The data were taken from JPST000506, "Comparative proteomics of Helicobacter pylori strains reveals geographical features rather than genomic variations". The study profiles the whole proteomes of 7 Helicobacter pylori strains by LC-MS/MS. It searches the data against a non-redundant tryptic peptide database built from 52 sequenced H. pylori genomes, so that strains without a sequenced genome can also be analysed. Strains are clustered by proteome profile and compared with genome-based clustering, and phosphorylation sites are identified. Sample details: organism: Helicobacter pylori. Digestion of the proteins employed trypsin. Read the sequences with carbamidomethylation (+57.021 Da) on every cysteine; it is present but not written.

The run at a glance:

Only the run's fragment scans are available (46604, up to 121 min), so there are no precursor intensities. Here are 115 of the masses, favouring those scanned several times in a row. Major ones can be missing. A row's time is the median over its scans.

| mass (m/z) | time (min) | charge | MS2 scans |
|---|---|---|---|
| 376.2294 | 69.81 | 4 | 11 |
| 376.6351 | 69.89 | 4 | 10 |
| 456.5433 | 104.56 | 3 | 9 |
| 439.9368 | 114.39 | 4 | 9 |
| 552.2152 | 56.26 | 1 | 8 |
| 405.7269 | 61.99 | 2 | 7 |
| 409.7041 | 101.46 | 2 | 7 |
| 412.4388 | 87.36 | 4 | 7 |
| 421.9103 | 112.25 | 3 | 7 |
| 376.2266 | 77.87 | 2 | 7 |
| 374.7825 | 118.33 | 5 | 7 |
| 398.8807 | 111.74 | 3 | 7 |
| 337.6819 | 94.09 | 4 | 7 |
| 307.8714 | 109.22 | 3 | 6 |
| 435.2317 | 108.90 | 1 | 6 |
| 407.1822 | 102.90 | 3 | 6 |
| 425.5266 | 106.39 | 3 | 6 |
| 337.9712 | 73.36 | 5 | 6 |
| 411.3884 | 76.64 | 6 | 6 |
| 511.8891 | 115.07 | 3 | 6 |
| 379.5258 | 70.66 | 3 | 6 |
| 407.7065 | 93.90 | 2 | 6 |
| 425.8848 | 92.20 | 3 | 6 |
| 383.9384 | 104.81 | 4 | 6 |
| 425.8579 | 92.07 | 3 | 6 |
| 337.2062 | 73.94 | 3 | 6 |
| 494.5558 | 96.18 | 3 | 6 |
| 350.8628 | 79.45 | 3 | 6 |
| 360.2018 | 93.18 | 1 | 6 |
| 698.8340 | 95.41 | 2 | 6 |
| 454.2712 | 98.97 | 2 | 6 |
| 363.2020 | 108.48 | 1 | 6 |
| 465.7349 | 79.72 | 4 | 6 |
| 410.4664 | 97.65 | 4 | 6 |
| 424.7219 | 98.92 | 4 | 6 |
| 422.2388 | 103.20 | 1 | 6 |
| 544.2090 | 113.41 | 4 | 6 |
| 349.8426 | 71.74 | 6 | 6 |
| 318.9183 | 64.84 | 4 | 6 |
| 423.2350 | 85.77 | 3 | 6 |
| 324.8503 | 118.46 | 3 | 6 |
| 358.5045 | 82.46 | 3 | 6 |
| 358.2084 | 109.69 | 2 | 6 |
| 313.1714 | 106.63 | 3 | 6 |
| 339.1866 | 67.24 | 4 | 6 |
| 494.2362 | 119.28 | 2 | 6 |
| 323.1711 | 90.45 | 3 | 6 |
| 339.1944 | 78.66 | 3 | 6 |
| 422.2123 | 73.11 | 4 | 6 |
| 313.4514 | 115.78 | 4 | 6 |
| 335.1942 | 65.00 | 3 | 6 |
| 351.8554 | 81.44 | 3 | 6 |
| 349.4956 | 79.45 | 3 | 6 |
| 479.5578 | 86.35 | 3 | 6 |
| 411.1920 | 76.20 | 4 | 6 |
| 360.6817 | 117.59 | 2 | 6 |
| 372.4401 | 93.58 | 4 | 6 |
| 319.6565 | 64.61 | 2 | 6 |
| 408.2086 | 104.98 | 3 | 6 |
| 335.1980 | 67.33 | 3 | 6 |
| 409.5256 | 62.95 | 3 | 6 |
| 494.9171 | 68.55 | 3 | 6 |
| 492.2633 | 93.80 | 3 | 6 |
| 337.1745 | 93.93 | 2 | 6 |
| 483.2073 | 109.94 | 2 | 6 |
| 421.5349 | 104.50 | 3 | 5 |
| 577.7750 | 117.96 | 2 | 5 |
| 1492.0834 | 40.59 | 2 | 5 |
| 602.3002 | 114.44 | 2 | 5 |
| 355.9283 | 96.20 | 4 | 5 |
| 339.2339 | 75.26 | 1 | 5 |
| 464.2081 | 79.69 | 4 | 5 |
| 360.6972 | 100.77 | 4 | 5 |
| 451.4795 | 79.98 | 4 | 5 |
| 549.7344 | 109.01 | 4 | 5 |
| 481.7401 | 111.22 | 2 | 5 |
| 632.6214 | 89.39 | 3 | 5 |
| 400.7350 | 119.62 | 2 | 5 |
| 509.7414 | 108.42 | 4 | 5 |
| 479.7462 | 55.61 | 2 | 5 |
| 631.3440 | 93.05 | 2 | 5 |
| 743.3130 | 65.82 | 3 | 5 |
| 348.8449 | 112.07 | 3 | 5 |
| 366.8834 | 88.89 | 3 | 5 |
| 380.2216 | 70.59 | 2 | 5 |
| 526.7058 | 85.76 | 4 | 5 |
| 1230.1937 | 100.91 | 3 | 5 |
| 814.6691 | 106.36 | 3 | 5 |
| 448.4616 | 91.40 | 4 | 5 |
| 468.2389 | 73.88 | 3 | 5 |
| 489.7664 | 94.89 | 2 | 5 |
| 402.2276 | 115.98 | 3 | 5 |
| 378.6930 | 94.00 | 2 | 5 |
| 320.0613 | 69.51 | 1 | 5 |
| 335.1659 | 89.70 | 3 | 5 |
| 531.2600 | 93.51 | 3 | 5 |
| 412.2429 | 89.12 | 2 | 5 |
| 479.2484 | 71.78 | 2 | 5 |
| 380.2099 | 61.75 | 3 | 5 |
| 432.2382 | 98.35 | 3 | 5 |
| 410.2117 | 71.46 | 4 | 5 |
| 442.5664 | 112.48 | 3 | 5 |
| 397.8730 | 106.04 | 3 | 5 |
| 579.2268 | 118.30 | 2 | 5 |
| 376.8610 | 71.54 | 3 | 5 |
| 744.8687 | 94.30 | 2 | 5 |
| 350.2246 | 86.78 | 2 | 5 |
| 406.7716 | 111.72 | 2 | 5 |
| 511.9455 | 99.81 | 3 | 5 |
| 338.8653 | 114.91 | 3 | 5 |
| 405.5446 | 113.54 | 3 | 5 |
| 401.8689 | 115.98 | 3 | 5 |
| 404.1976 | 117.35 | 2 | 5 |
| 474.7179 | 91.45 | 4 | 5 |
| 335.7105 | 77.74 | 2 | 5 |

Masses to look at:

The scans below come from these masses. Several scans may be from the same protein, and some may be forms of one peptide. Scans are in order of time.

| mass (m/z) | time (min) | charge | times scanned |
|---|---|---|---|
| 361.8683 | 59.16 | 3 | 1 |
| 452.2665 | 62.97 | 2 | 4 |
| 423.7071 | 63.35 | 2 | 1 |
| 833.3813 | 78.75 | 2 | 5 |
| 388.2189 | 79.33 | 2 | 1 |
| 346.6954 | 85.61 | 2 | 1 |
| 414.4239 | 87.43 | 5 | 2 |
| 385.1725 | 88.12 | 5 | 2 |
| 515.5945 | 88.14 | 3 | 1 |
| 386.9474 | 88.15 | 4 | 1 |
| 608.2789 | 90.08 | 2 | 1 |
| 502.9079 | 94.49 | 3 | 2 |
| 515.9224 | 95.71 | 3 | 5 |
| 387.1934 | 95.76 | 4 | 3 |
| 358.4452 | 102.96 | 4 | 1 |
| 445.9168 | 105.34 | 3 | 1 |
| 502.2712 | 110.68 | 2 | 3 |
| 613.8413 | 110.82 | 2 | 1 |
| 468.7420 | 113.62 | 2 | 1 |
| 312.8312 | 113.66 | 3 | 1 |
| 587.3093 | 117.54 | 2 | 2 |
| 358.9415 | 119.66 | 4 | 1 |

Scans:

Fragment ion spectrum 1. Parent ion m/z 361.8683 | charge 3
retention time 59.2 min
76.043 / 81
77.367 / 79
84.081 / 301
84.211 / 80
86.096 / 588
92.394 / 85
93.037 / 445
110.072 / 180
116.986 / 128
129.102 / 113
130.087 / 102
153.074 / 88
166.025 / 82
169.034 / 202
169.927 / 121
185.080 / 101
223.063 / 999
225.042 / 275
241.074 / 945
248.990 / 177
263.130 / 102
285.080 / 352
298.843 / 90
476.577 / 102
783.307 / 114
Candidate: unknown

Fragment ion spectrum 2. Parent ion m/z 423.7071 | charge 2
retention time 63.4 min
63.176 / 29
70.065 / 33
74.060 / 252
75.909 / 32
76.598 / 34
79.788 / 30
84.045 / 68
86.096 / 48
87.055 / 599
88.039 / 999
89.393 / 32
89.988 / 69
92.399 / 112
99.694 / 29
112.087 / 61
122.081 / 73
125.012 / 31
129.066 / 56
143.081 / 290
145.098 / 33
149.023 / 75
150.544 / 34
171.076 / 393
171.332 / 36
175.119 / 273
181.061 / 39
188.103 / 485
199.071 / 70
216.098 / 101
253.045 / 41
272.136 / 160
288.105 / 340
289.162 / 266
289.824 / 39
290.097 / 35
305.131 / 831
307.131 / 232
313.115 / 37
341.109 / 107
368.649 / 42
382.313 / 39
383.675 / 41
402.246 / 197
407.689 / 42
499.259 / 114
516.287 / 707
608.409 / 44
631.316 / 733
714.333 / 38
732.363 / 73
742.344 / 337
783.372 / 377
Candidate: NTDNLNR
ID confidence: 99%
Other possibilities: none found
From: UPF0174 protein HP_1588 (HP_1588, O26107) (or a close relative)
Matched peaks:
imm. D: 88.039
y5: 631.316
y4: 516.287
a1: 87.055
a2: 188.103
y1: 175.119
y2: 289.162
imm. T: 74.060
y3: 402.246
y2-NH3: 272.136
y4-NH3: 499.259
b2: 216.098
y6: 732.363
b2-NH3: 199.071
imm. R-NH3: 112.087
imm. L/I: 86.096
b3-H2O: 313.115

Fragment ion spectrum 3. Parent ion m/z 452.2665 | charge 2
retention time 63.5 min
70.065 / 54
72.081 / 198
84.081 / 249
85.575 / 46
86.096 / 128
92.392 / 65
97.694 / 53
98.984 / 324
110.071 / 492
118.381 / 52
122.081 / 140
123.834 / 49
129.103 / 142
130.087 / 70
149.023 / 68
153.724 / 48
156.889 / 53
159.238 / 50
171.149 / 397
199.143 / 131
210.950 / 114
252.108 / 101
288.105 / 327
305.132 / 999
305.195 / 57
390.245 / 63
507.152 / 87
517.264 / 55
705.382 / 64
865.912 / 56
Candidate: VVVTDSRK
ID confidence: 80%
Other possibilities: none found
From: Small ribosomal subunit protein bS16 (rpsP, P56023), if the peptide is right
Matched peaks:
a2: 171.149
imm. K-NH3: 84.081
imm. V: 72.081
y1-H2O: 129.103
b2: 199.143
y1-NH3: 130.087
y6: 705.382
y3: 390.245

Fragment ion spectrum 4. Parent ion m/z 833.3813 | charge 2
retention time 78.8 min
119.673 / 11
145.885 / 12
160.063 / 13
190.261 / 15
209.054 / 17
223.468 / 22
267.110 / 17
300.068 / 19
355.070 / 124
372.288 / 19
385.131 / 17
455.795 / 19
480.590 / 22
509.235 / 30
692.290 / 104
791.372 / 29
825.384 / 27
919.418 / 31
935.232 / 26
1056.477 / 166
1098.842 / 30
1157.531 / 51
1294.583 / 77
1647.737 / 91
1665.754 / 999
Candidate: IEEHTHQVGHCYR
ID confidence: 99%
Other possibilities: none found
From: Valine--tRNA ligase (valS, P56000)
Matched peaks:
p: 1665.754
y8: 1056.477
y5: 692.290
y10: 1294.583
y9: 1157.531
y7: 919.418
b4: 509.235

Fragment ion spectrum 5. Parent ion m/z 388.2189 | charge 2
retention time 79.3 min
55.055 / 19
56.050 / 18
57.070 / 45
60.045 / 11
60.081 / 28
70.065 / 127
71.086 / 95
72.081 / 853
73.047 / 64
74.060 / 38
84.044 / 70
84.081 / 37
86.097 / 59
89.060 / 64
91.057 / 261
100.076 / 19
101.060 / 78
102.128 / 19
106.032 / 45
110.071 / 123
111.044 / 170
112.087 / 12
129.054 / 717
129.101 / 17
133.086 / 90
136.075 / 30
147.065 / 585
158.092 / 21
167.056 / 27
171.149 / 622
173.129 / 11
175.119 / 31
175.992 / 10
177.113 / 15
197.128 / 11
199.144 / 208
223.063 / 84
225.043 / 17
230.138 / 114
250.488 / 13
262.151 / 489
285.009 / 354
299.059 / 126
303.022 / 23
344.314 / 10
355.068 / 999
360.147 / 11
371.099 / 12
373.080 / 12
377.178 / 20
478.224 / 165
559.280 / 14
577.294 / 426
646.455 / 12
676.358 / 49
Candidate: VVVTDSR
ID confidence: 99%
Other possibilities: none found
From: Small ribosomal subunit protein bS16 (rpsP, P56023)
Matched peaks:
imm. V: 72.081
a2: 171.149
y2: 262.151
y5: 577.294
b2: 199.144
y4: 478.224
y6: 676.358
imm. T: 74.060
y1: 175.119
y1-NH3: 158.092
y3: 377.178
y5-H2O: 559.280
imm. R-NH3: 112.087
imm. S: 60.045
y3-NH3: 360.147

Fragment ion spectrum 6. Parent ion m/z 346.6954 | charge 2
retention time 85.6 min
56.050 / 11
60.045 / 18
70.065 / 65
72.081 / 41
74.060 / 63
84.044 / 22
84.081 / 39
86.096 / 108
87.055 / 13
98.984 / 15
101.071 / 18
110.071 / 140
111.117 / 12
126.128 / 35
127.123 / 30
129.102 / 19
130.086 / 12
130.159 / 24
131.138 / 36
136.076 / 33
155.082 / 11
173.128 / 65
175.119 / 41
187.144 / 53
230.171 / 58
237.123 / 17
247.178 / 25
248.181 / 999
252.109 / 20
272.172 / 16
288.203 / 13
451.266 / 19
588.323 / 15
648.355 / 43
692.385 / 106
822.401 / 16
Candidate: no reliable match

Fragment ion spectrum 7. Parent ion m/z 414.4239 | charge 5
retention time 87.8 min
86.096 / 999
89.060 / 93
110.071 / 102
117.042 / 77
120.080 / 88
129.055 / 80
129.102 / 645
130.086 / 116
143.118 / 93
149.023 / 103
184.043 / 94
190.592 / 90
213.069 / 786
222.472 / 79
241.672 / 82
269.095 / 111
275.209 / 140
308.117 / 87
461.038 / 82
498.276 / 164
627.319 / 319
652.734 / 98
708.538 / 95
Candidate: unidentified

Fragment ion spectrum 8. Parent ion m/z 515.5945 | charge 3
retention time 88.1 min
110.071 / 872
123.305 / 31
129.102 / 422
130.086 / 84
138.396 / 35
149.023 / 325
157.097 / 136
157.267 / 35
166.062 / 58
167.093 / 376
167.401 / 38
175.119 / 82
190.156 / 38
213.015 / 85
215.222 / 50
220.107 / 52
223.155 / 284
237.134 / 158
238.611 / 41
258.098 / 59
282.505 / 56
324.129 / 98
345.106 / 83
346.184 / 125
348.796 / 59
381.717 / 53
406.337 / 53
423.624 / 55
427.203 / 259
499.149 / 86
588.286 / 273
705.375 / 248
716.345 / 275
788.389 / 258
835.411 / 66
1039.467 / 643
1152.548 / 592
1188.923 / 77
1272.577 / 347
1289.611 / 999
Candidate: GVVHIGEHQNQNGR
ID confidence: 99%
Other possibilities: none found
From: tRNA uridine 5-carboxymethylaminomethyl modification enzyme MnmG (mnmG, A0A7K1NYV0)
Matched peaks:
y11: 1289.611
imm. H: 110.071
y9: 1039.467
y10: 1152.548
a2: 129.102
y11-NH3: 1272.577
y6: 716.345
y5: 588.286
y7++: 427.203
internal VH: 237.134
b2: 157.097
y3: 346.184
internal GEH: 324.129
y1: 175.119

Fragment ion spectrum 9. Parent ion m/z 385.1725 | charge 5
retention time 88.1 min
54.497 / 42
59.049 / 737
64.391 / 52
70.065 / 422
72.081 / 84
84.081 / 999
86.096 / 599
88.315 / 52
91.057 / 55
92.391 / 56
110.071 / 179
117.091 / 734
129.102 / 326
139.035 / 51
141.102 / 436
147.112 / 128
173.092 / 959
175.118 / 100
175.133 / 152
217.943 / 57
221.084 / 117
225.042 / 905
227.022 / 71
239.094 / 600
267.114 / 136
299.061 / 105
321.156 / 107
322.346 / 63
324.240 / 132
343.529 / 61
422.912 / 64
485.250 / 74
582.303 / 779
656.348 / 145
Candidate: none found

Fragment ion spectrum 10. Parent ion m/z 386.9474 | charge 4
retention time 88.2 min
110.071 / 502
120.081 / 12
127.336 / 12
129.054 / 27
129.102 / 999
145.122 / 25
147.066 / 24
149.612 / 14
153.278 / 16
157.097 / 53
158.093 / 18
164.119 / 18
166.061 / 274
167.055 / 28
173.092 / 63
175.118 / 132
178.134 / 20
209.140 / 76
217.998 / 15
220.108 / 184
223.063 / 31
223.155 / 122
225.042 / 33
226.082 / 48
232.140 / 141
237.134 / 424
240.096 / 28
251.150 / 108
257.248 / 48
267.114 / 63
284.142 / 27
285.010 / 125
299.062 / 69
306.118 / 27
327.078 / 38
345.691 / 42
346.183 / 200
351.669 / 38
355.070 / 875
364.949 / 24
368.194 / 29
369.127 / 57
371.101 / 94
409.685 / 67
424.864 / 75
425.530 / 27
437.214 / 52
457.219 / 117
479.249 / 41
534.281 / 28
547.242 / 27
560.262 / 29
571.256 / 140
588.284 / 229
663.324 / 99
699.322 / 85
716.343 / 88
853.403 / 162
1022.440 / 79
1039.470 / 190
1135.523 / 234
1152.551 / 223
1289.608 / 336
Same neutral mass as scan 8, at another charge and at about the same time. Shared peaks include that scan's b2, y1, y3, y5, y6, y9, y10 and y11.
Candidate: GVVHIGEHQNQNGR
ID confidence: 99%
Other possibilities: none found
From: tRNA uridine 5-carboxymethylaminomethyl modification enzyme MnmG (mnmG, A0A7K1NYV0)
Matched peaks:
a2: 129.102
imm. H: 110.071
internal VH: 237.134
y11: 1289.608
y10-NH3: 1135.523
y5: 588.284
y10: 1152.551
y3: 346.183
y9: 1039.470
y7: 853.403
y2: 232.140
y5-NH3: 571.256
y1: 175.118
internal HI-CO: 223.155
y4-NH3: 457.219
internal HI: 251.150
y6: 716.343
y6-NH3: 699.322
y9-NH3: 1022.440
internal VH-CO: 209.140
b2: 157.097
internal HIGE: 437.214
b9++: 479.249
y1-NH3: 158.093

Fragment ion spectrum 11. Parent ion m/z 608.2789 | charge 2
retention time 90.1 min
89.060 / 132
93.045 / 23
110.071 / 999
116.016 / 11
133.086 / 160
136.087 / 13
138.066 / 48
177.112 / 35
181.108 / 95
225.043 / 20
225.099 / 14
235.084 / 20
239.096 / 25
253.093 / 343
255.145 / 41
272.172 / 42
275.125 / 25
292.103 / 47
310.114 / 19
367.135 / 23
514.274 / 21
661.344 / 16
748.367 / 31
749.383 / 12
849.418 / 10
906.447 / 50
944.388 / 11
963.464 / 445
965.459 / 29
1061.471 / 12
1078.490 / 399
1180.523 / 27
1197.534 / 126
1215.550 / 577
Candidate: HDGGTSFNQPR
ID confidence: 99%
Other possibilities: none found
From: a variant or close relative of TonB-dependent receptor (DD776_08165, A0A496J8U4)
Matched peaks:
imm. H: 110.071
p: 1215.550
y9: 963.464
y10: 1078.490
b2: 253.093
y8: 906.447
b3-H2O: 292.103
y2: 272.172
y2-NH3: 255.145
y6: 748.367
b4: 367.135
y4: 514.274
b2-H2O: 235.084
b3: 310.114
y5: 661.344
a2: 225.099
y10-NH3: 1061.471
b9: 944.388
y7: 849.418

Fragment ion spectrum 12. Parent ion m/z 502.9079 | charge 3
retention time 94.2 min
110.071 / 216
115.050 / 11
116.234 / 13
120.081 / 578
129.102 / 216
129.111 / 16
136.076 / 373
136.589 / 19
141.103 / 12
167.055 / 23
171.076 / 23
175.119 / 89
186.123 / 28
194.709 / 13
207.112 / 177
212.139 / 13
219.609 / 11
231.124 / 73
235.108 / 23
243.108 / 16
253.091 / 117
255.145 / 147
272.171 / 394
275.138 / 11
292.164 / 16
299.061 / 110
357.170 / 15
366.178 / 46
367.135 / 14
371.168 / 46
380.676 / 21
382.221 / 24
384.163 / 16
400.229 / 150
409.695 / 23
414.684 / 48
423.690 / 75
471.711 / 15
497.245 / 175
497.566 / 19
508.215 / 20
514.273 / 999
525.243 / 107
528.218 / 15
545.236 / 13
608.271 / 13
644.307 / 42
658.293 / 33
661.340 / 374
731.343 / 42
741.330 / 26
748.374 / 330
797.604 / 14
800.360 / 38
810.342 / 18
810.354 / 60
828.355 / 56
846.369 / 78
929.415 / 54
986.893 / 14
Against scan 11, this peptide measures about 291.16 Da heavier. Recurring here: scan 11's y2, y4, y5 and y6. Moved by the same mass: that scan's b4 to 658.293 (b6 here).
Candidate: YKHDGGTSFNQPR
ID confidence: 95%
Other possibilities: none found
From: a variant or close relative of TonB-dependent receptor (DD776_08165, A0A496J8U4)
Matched peaks:
y4: 514.273
imm. F: 120.081
y2: 272.171
y5: 661.340
imm. Y: 136.076
y6: 748.374
imm. H: 110.071
internal SF-CO: 207.112
y4-NH3: 497.245
y3: 400.229
y2-NH3: 255.145
internal HD: 253.091
y1: 175.119
b8: 846.369
b8++: 423.690
b8-H2O: 828.355
b8-H2O++: 414.684
y6-NH3++: 366.178
b7-H2O++: 371.168
y6-NH3: 731.343
y5-NH3: 644.307
b6: 658.293
b7-H2O: 741.330
y3-H2O: 382.221
internal SF: 235.108
y2++: 136.589
b2: 292.164
internal NQ: 243.108
internal HDGG: 367.135
b10-H2O++: 545.236
y11++: 608.271
internal GG: 115.050
b2-NH3: 275.138

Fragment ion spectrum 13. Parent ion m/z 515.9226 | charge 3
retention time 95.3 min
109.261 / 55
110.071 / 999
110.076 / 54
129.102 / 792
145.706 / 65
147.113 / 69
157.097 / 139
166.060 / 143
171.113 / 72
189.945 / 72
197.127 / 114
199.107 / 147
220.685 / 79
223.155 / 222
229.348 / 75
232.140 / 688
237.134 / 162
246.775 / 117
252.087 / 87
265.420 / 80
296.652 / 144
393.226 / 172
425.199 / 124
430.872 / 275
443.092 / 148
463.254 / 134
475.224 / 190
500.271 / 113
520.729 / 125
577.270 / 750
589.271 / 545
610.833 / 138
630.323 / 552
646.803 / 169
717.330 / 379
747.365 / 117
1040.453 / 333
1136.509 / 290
Against scan 8, this peptide measures about 0.98 Da heavier. Shared peaks include scan 8's b2. Moved by the same mass: scan 8's y5 to 589.271, y6 to 717.330, y9 to 1040.453.
Candidate: GVVHIGEHQNQN(+0.98)GR
ID confidence: 98%
Other possibilities: none found
From: tRNA uridine 5-carboxymethylaminomethyl modification enzyme MnmG (mnmG, A0A7K1NYV0)
Matched peaks:
imm. H: 110.071
a2: 129.102
y10++: 577.270
y2: 232.140
y5: 589.271
y6: 717.330
y9: 1040.453
y10-NH3: 1136.509
y11+++: 430.872
y4: 475.224
b4: 393.226
internal VH: 237.134
b2: 157.097
y9++: 520.729
internal IG: 171.113

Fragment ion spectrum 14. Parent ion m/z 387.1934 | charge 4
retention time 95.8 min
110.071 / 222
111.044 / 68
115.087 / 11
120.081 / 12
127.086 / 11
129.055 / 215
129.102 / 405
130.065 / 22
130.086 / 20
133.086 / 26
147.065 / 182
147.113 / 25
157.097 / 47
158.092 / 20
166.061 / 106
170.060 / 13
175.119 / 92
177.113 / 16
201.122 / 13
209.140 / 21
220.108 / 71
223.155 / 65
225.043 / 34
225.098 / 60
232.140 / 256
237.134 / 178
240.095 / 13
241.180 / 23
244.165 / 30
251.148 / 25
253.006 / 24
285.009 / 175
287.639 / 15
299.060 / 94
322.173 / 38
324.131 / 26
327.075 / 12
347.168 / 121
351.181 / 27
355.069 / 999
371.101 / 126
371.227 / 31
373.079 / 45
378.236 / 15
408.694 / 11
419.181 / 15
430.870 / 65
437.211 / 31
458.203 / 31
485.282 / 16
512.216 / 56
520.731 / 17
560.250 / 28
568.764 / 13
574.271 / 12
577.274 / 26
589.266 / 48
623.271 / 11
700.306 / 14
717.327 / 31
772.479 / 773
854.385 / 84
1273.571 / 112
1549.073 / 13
The same neutral mass as scan 13, in a different charge state and at about the same time. The peaks in common include that scan's b2, y2, y5, y6, y9++, y10++ and y11+++.
Candidate: GVVHIGEHQNQN(+0.98)GR
ID confidence: 99%
Other possibilities: none found
From: tRNA uridine 5-carboxymethylaminomethyl modification enzyme MnmG (mnmG, A0A7K1NYV0)
Matched peaks:
a2: 129.102
y2: 232.140
imm. H: 110.071
y3: 347.168
y11-NH3: 1273.571
y1: 175.119
y7: 854.385
y11+++: 430.870
y9-NH3++: 512.216
y5: 589.266
b2: 157.097
y4-NH3: 458.203
y6: 717.327
internal HIGE: 437.211
internal GEH: 324.131
y10++: 577.274
y1-NH3: 158.092
y9++: 520.731
y7-NH3++: 419.181
y6-NH3: 700.306
y10-NH3++: 568.764

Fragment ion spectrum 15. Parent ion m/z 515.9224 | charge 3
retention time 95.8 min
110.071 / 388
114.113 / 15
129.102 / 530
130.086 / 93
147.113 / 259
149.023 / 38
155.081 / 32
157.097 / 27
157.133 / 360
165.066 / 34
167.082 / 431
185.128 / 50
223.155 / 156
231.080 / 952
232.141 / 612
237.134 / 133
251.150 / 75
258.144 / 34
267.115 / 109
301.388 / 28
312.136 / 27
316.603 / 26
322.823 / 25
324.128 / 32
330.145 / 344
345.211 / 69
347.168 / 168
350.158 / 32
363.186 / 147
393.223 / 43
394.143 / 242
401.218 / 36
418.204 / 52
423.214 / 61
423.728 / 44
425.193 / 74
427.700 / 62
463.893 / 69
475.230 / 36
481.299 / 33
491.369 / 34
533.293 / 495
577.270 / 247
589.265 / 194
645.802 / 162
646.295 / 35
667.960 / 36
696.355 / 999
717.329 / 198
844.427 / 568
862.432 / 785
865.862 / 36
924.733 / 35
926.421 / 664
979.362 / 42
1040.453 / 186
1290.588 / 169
The same precursor as scan 13. Shared peaks include that scan's b2, b4, y2, y4, y5, y6, y9 and y10++.
Candidate: GVVHIGEHQNQN(+0.98)GR
ID confidence: 99%
Other possibilities: none found
From: tRNA uridine 5-carboxymethylaminomethyl modification enzyme MnmG (mnmG, A0A7K1NYV0)
Matched peaks:
y2: 232.141
a2: 129.102
imm. H: 110.071
y3-NH3: 330.145
y10++: 577.270
y6: 717.329
y5: 589.265
y9: 1040.453
y11: 1290.588
y3: 347.168
y11++: 645.802
y12+++: 463.893
y7++: 427.700
b4: 393.223
y4: 475.230
internal GEH: 324.128
b2: 157.097

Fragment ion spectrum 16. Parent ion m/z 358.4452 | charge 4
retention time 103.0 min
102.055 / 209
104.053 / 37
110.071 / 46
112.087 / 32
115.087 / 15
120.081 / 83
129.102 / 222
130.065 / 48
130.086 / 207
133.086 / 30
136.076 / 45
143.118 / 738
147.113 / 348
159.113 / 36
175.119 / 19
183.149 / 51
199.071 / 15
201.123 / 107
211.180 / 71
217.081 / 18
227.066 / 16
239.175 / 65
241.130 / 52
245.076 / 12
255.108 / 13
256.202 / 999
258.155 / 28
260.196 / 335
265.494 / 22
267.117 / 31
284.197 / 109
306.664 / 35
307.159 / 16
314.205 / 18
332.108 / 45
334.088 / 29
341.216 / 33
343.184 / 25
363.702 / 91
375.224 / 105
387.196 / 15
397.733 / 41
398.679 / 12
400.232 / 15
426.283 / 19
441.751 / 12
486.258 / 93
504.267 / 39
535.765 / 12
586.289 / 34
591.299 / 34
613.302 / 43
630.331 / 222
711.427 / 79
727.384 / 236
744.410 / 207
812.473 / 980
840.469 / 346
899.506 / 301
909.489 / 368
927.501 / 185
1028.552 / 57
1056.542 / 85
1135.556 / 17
Candidate: TRESRPISEDIK
ID confidence: 99%
Other possibilities: none found
From: a variant or close relative of DNA gyrase subunit B (gyrB, P55992)
Matched peaks:
a7: 812.473
b8-H2O: 909.489
y1: 147.113
b7: 840.469
y2: 260.196
a8: 899.506
b6: 727.384
y1-H2O: 129.102
b5: 630.331
imm. E: 102.055
y1-NH3: 130.086
b8: 927.501
y3: 375.224
y4-H2O: 486.258
b9: 1056.542
a9: 1028.552
b2-NH3: 241.130
internal SED: 332.108
b5-NH3: 613.302
y4: 504.267
b5-H2O++: 306.664
b10++: 586.289
y5: 591.299
imm. R-NH3: 112.087
b2: 258.155
b5-NH3++: 307.159
b3: 387.196

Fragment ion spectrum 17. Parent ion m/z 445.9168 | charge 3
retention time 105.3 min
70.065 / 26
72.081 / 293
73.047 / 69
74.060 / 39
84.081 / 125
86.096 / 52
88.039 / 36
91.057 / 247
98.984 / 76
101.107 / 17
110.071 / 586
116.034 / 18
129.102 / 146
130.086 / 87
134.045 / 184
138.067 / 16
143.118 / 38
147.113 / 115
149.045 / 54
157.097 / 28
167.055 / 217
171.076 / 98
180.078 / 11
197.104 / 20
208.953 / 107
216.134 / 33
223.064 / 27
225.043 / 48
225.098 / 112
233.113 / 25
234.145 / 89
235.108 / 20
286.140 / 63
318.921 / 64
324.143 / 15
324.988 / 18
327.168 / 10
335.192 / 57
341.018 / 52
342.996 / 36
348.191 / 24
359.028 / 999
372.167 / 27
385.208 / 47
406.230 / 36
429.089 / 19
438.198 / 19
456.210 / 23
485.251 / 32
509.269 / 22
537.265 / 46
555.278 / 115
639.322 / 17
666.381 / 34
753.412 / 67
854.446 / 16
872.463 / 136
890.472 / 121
Candidate: KKNTKPYQNSK
ID confidence: 35%
Other possibilities: none found
From: Mobilization protein (B0X69_04160, A0A2A6SY55), if the peptide is right
Matched peaks:
b2++: 129.102
imm. K-NH3: 84.081
y1: 147.113
y2: 234.145
y1-NH3: 130.086
y1++: 74.060
y2-H2O: 216.134
imm. P: 70.065
y3: 348.191
a1: 101.107

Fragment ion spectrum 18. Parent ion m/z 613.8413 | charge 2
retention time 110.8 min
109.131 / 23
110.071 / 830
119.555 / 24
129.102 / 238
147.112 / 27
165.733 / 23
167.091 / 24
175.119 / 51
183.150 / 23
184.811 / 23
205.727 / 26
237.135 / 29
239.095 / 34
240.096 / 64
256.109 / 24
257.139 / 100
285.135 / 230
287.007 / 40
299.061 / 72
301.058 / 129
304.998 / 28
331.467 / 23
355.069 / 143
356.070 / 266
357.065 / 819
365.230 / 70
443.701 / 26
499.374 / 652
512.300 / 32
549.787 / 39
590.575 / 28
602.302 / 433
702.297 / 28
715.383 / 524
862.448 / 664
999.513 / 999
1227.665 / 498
Candidate: KVHFLGQANGR
ID confidence: 99%
Other possibilities: none found
From: 2-oxoglutarate synthase subunit alpha (F7218_05775, A0A7K1P0Y5)
Matched peaks:
y9: 999.513
imm. H: 110.071
y8: 862.448
y7: 715.383
y6: 602.302
internal HF: 285.135
internal HF-CO: 257.139
b3: 365.230
y1: 175.119
y10++: 549.787
b4: 512.300
internal VH: 237.135

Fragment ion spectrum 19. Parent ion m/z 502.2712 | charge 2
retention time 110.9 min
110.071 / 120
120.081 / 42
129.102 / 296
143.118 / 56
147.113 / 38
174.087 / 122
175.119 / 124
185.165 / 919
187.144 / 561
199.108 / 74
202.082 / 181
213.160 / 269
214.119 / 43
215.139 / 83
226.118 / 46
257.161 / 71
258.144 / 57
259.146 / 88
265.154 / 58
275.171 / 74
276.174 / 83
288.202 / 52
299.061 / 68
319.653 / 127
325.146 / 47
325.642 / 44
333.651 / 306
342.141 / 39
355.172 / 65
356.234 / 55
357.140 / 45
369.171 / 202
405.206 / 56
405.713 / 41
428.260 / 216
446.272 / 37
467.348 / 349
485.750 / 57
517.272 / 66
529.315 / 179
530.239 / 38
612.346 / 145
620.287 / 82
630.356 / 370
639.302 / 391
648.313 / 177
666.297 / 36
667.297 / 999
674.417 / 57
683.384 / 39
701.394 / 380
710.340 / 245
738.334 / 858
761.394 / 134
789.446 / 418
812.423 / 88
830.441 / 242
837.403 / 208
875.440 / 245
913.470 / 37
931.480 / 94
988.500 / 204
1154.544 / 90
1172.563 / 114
Candidate: KNIMLNDR
ID confidence: 90%
Other possibilities: none found
From: DNA ligase (ligA, A0A7K1P1I3)
Matched peaks:
y7: 875.440
y5: 648.313
y6: 761.394
y1: 175.119
y4: 517.272
b2-NH3: 226.118

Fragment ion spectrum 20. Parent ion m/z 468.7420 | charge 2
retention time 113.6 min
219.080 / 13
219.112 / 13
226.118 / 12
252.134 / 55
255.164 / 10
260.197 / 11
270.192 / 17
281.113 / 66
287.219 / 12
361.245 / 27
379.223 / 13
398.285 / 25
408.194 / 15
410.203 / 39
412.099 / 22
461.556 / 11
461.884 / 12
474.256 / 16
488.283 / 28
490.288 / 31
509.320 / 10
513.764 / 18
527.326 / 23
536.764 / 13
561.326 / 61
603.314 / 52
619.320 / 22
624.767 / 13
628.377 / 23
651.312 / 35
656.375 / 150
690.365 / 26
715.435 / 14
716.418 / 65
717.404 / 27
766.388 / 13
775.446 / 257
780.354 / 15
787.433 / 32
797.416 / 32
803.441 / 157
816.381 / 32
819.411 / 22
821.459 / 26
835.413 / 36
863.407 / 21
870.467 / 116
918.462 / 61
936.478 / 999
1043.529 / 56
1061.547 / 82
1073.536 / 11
Candidate: RLKEEFD
ID confidence: 85%
Other possibilities: none found
From: DNA ligase (ligA, A0A7K1P1I3)
Matched peaks:
p: 936.478
a6: 775.446
b6: 803.441
b5: 656.375
y2: 281.113
b3: 398.285
b4: 527.326
a5: 628.377
b2: 270.192
b4-H2O: 509.320
b4-H2O++: 255.164

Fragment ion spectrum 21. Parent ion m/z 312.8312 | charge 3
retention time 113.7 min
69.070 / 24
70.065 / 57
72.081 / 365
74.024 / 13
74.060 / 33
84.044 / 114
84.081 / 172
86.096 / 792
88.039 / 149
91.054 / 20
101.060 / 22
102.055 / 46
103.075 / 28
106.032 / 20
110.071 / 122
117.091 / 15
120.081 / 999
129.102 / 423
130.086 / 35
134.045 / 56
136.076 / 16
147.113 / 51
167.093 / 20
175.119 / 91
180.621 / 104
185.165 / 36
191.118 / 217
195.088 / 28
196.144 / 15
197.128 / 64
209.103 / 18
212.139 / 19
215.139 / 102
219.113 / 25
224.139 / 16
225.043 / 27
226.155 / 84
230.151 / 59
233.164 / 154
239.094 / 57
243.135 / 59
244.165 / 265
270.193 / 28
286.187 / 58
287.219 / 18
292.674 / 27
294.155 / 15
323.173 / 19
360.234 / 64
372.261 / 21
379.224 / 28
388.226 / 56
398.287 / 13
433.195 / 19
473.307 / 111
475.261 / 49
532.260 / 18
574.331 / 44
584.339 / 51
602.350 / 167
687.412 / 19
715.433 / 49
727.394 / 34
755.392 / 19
Candidate: no reliable match

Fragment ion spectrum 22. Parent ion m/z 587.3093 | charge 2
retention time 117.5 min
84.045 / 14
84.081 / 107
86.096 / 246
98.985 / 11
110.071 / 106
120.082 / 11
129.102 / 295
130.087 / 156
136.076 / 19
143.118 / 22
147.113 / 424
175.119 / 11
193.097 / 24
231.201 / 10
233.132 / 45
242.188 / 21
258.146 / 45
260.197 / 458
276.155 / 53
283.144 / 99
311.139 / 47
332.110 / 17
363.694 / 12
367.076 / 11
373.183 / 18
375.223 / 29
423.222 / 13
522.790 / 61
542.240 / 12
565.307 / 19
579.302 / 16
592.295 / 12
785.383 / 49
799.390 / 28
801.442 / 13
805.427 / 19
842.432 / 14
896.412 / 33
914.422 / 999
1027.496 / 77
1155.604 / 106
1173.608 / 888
Against scan 16, the neutral mass is about 257.15 Da lighter. Shared peaks include that scan's y1, y2 and y3. Shifted by that mass: scan 16's b5 to 373.183 (b3 here), b9 to 799.390 (b7 here).
Candidate: ESRPISEDIK
ID confidence: 99%
Other possibilities: none found
From: DNA gyrase subunit B (gyrB, P55992)
Matched peaks:
b8: 914.422
p: 1173.608
y2: 260.197
y1: 147.113
y1-H2O: 129.102
imm. L/I: 86.096
y1-NH3: 130.087
imm. K-NH3: 84.081
b9: 1027.496
y9++: 522.790
b8-H2O: 896.412
y3: 375.223
b7: 799.390
y2-H2O: 242.188
b5-H2O: 565.307
b3: 373.183
internal SED: 332.110
imm. E-H2O: 84.045
y7: 801.442

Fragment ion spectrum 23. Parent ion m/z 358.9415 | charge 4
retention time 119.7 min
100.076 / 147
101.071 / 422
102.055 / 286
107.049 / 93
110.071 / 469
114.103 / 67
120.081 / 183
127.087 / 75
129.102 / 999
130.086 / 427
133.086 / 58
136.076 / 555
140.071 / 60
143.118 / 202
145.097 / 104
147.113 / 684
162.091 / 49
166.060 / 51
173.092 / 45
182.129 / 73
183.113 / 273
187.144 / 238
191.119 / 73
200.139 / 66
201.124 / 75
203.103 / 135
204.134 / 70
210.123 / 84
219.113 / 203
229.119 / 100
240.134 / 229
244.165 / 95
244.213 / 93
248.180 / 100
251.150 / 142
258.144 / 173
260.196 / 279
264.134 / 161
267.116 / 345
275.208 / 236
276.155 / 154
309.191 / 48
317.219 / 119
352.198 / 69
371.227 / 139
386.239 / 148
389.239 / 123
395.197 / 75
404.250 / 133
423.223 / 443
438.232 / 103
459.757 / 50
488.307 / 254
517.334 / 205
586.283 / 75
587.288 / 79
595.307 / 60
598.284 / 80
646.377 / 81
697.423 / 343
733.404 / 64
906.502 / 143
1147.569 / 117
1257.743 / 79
Candidate: ATLHNYSEIEKK
ID confidence: 99%
Other possibilities: none found
From: DNA ligase (ligA, A0A7K1P1I3)
Matched peaks:
y1-H2O: 129.102
y1: 147.113
imm. Y: 136.076
imm. H: 110.071
y1-NH3: 130.086
imm. E: 102.055
y2: 275.208
y4: 517.334
y3-H2O: 386.239
internal IEK: 371.227
y3: 404.250
y9: 1147.569
a2: 145.097
y5: 646.377
internal TLH: 352.198
y6: 733.404
b2: 173.092

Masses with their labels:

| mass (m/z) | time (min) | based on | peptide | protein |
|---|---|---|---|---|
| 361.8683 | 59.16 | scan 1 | unknown | - |
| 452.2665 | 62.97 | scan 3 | VVVTDSRK (uncertain) | rpsP, if the peptide is right |
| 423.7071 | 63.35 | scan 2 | NTDNLNR | HP_1588 (or a close relative) |
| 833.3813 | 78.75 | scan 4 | IEEHTHQVGHCYR | valS |
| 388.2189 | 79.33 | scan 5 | VVVTDSR | rpsP |
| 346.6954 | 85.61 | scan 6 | unknown | - |
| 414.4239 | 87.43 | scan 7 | unknown | - |
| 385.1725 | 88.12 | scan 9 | unknown | - |
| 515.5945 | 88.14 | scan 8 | GVVHIGEHQNQNGR | mnmG |
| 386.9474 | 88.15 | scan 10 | GVVHIGEHQNQNGR | mnmG |
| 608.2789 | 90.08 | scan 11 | HDGGTSFNQPR | a variant or close relative of TonB-dependent receptor (A0A496J8U4) |
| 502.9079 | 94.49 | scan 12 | YKHDGGTSFNQPR | a variant or close relative of TonB-dependent receptor (A0A496J8U4) |
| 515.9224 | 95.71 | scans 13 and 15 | GVVHIGEHQNQN(+0.98)GR | mnmG |
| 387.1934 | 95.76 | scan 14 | GVVHIGEHQNQN(+0.98)GR | mnmG |
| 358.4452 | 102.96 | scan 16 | TRESRPISEDIK | a variant or close relative of gyrB |
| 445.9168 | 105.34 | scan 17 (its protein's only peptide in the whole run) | KKNTKPYQNSK (only a guess) | Mobilization protein (A0A2A6SY55), if the peptide is right (rests on one peptide) |
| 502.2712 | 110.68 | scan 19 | KNIMLNDR | ligA |
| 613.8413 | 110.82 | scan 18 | KVHFLGQANGR | 2-oxoglutarate synthase subunit alpha (A0A7K1P0Y5) |
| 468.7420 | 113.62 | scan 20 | RLKEEFD | ligA |
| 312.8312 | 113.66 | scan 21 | unknown | - |
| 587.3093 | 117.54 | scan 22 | ESRPISEDIK | gyrB |
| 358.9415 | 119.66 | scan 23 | ATLHNYSEIEKK | ligA |

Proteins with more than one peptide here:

- Scans 11 and 12: 2 peptides of TonB-dependent receptor (DD776_08165, A0A496J8U4) or of its close relatives.
- Scans 16 and 22: 2 peptides of DNA gyrase subunit B (gyrB, P55992) or of its close relatives.
- Scans 19, 20 and 23: 3 peptides of DNA ligase (ligA, A0A7K1P1I3). These scans cover residues 348-366 and 651-657 of its 657 residues.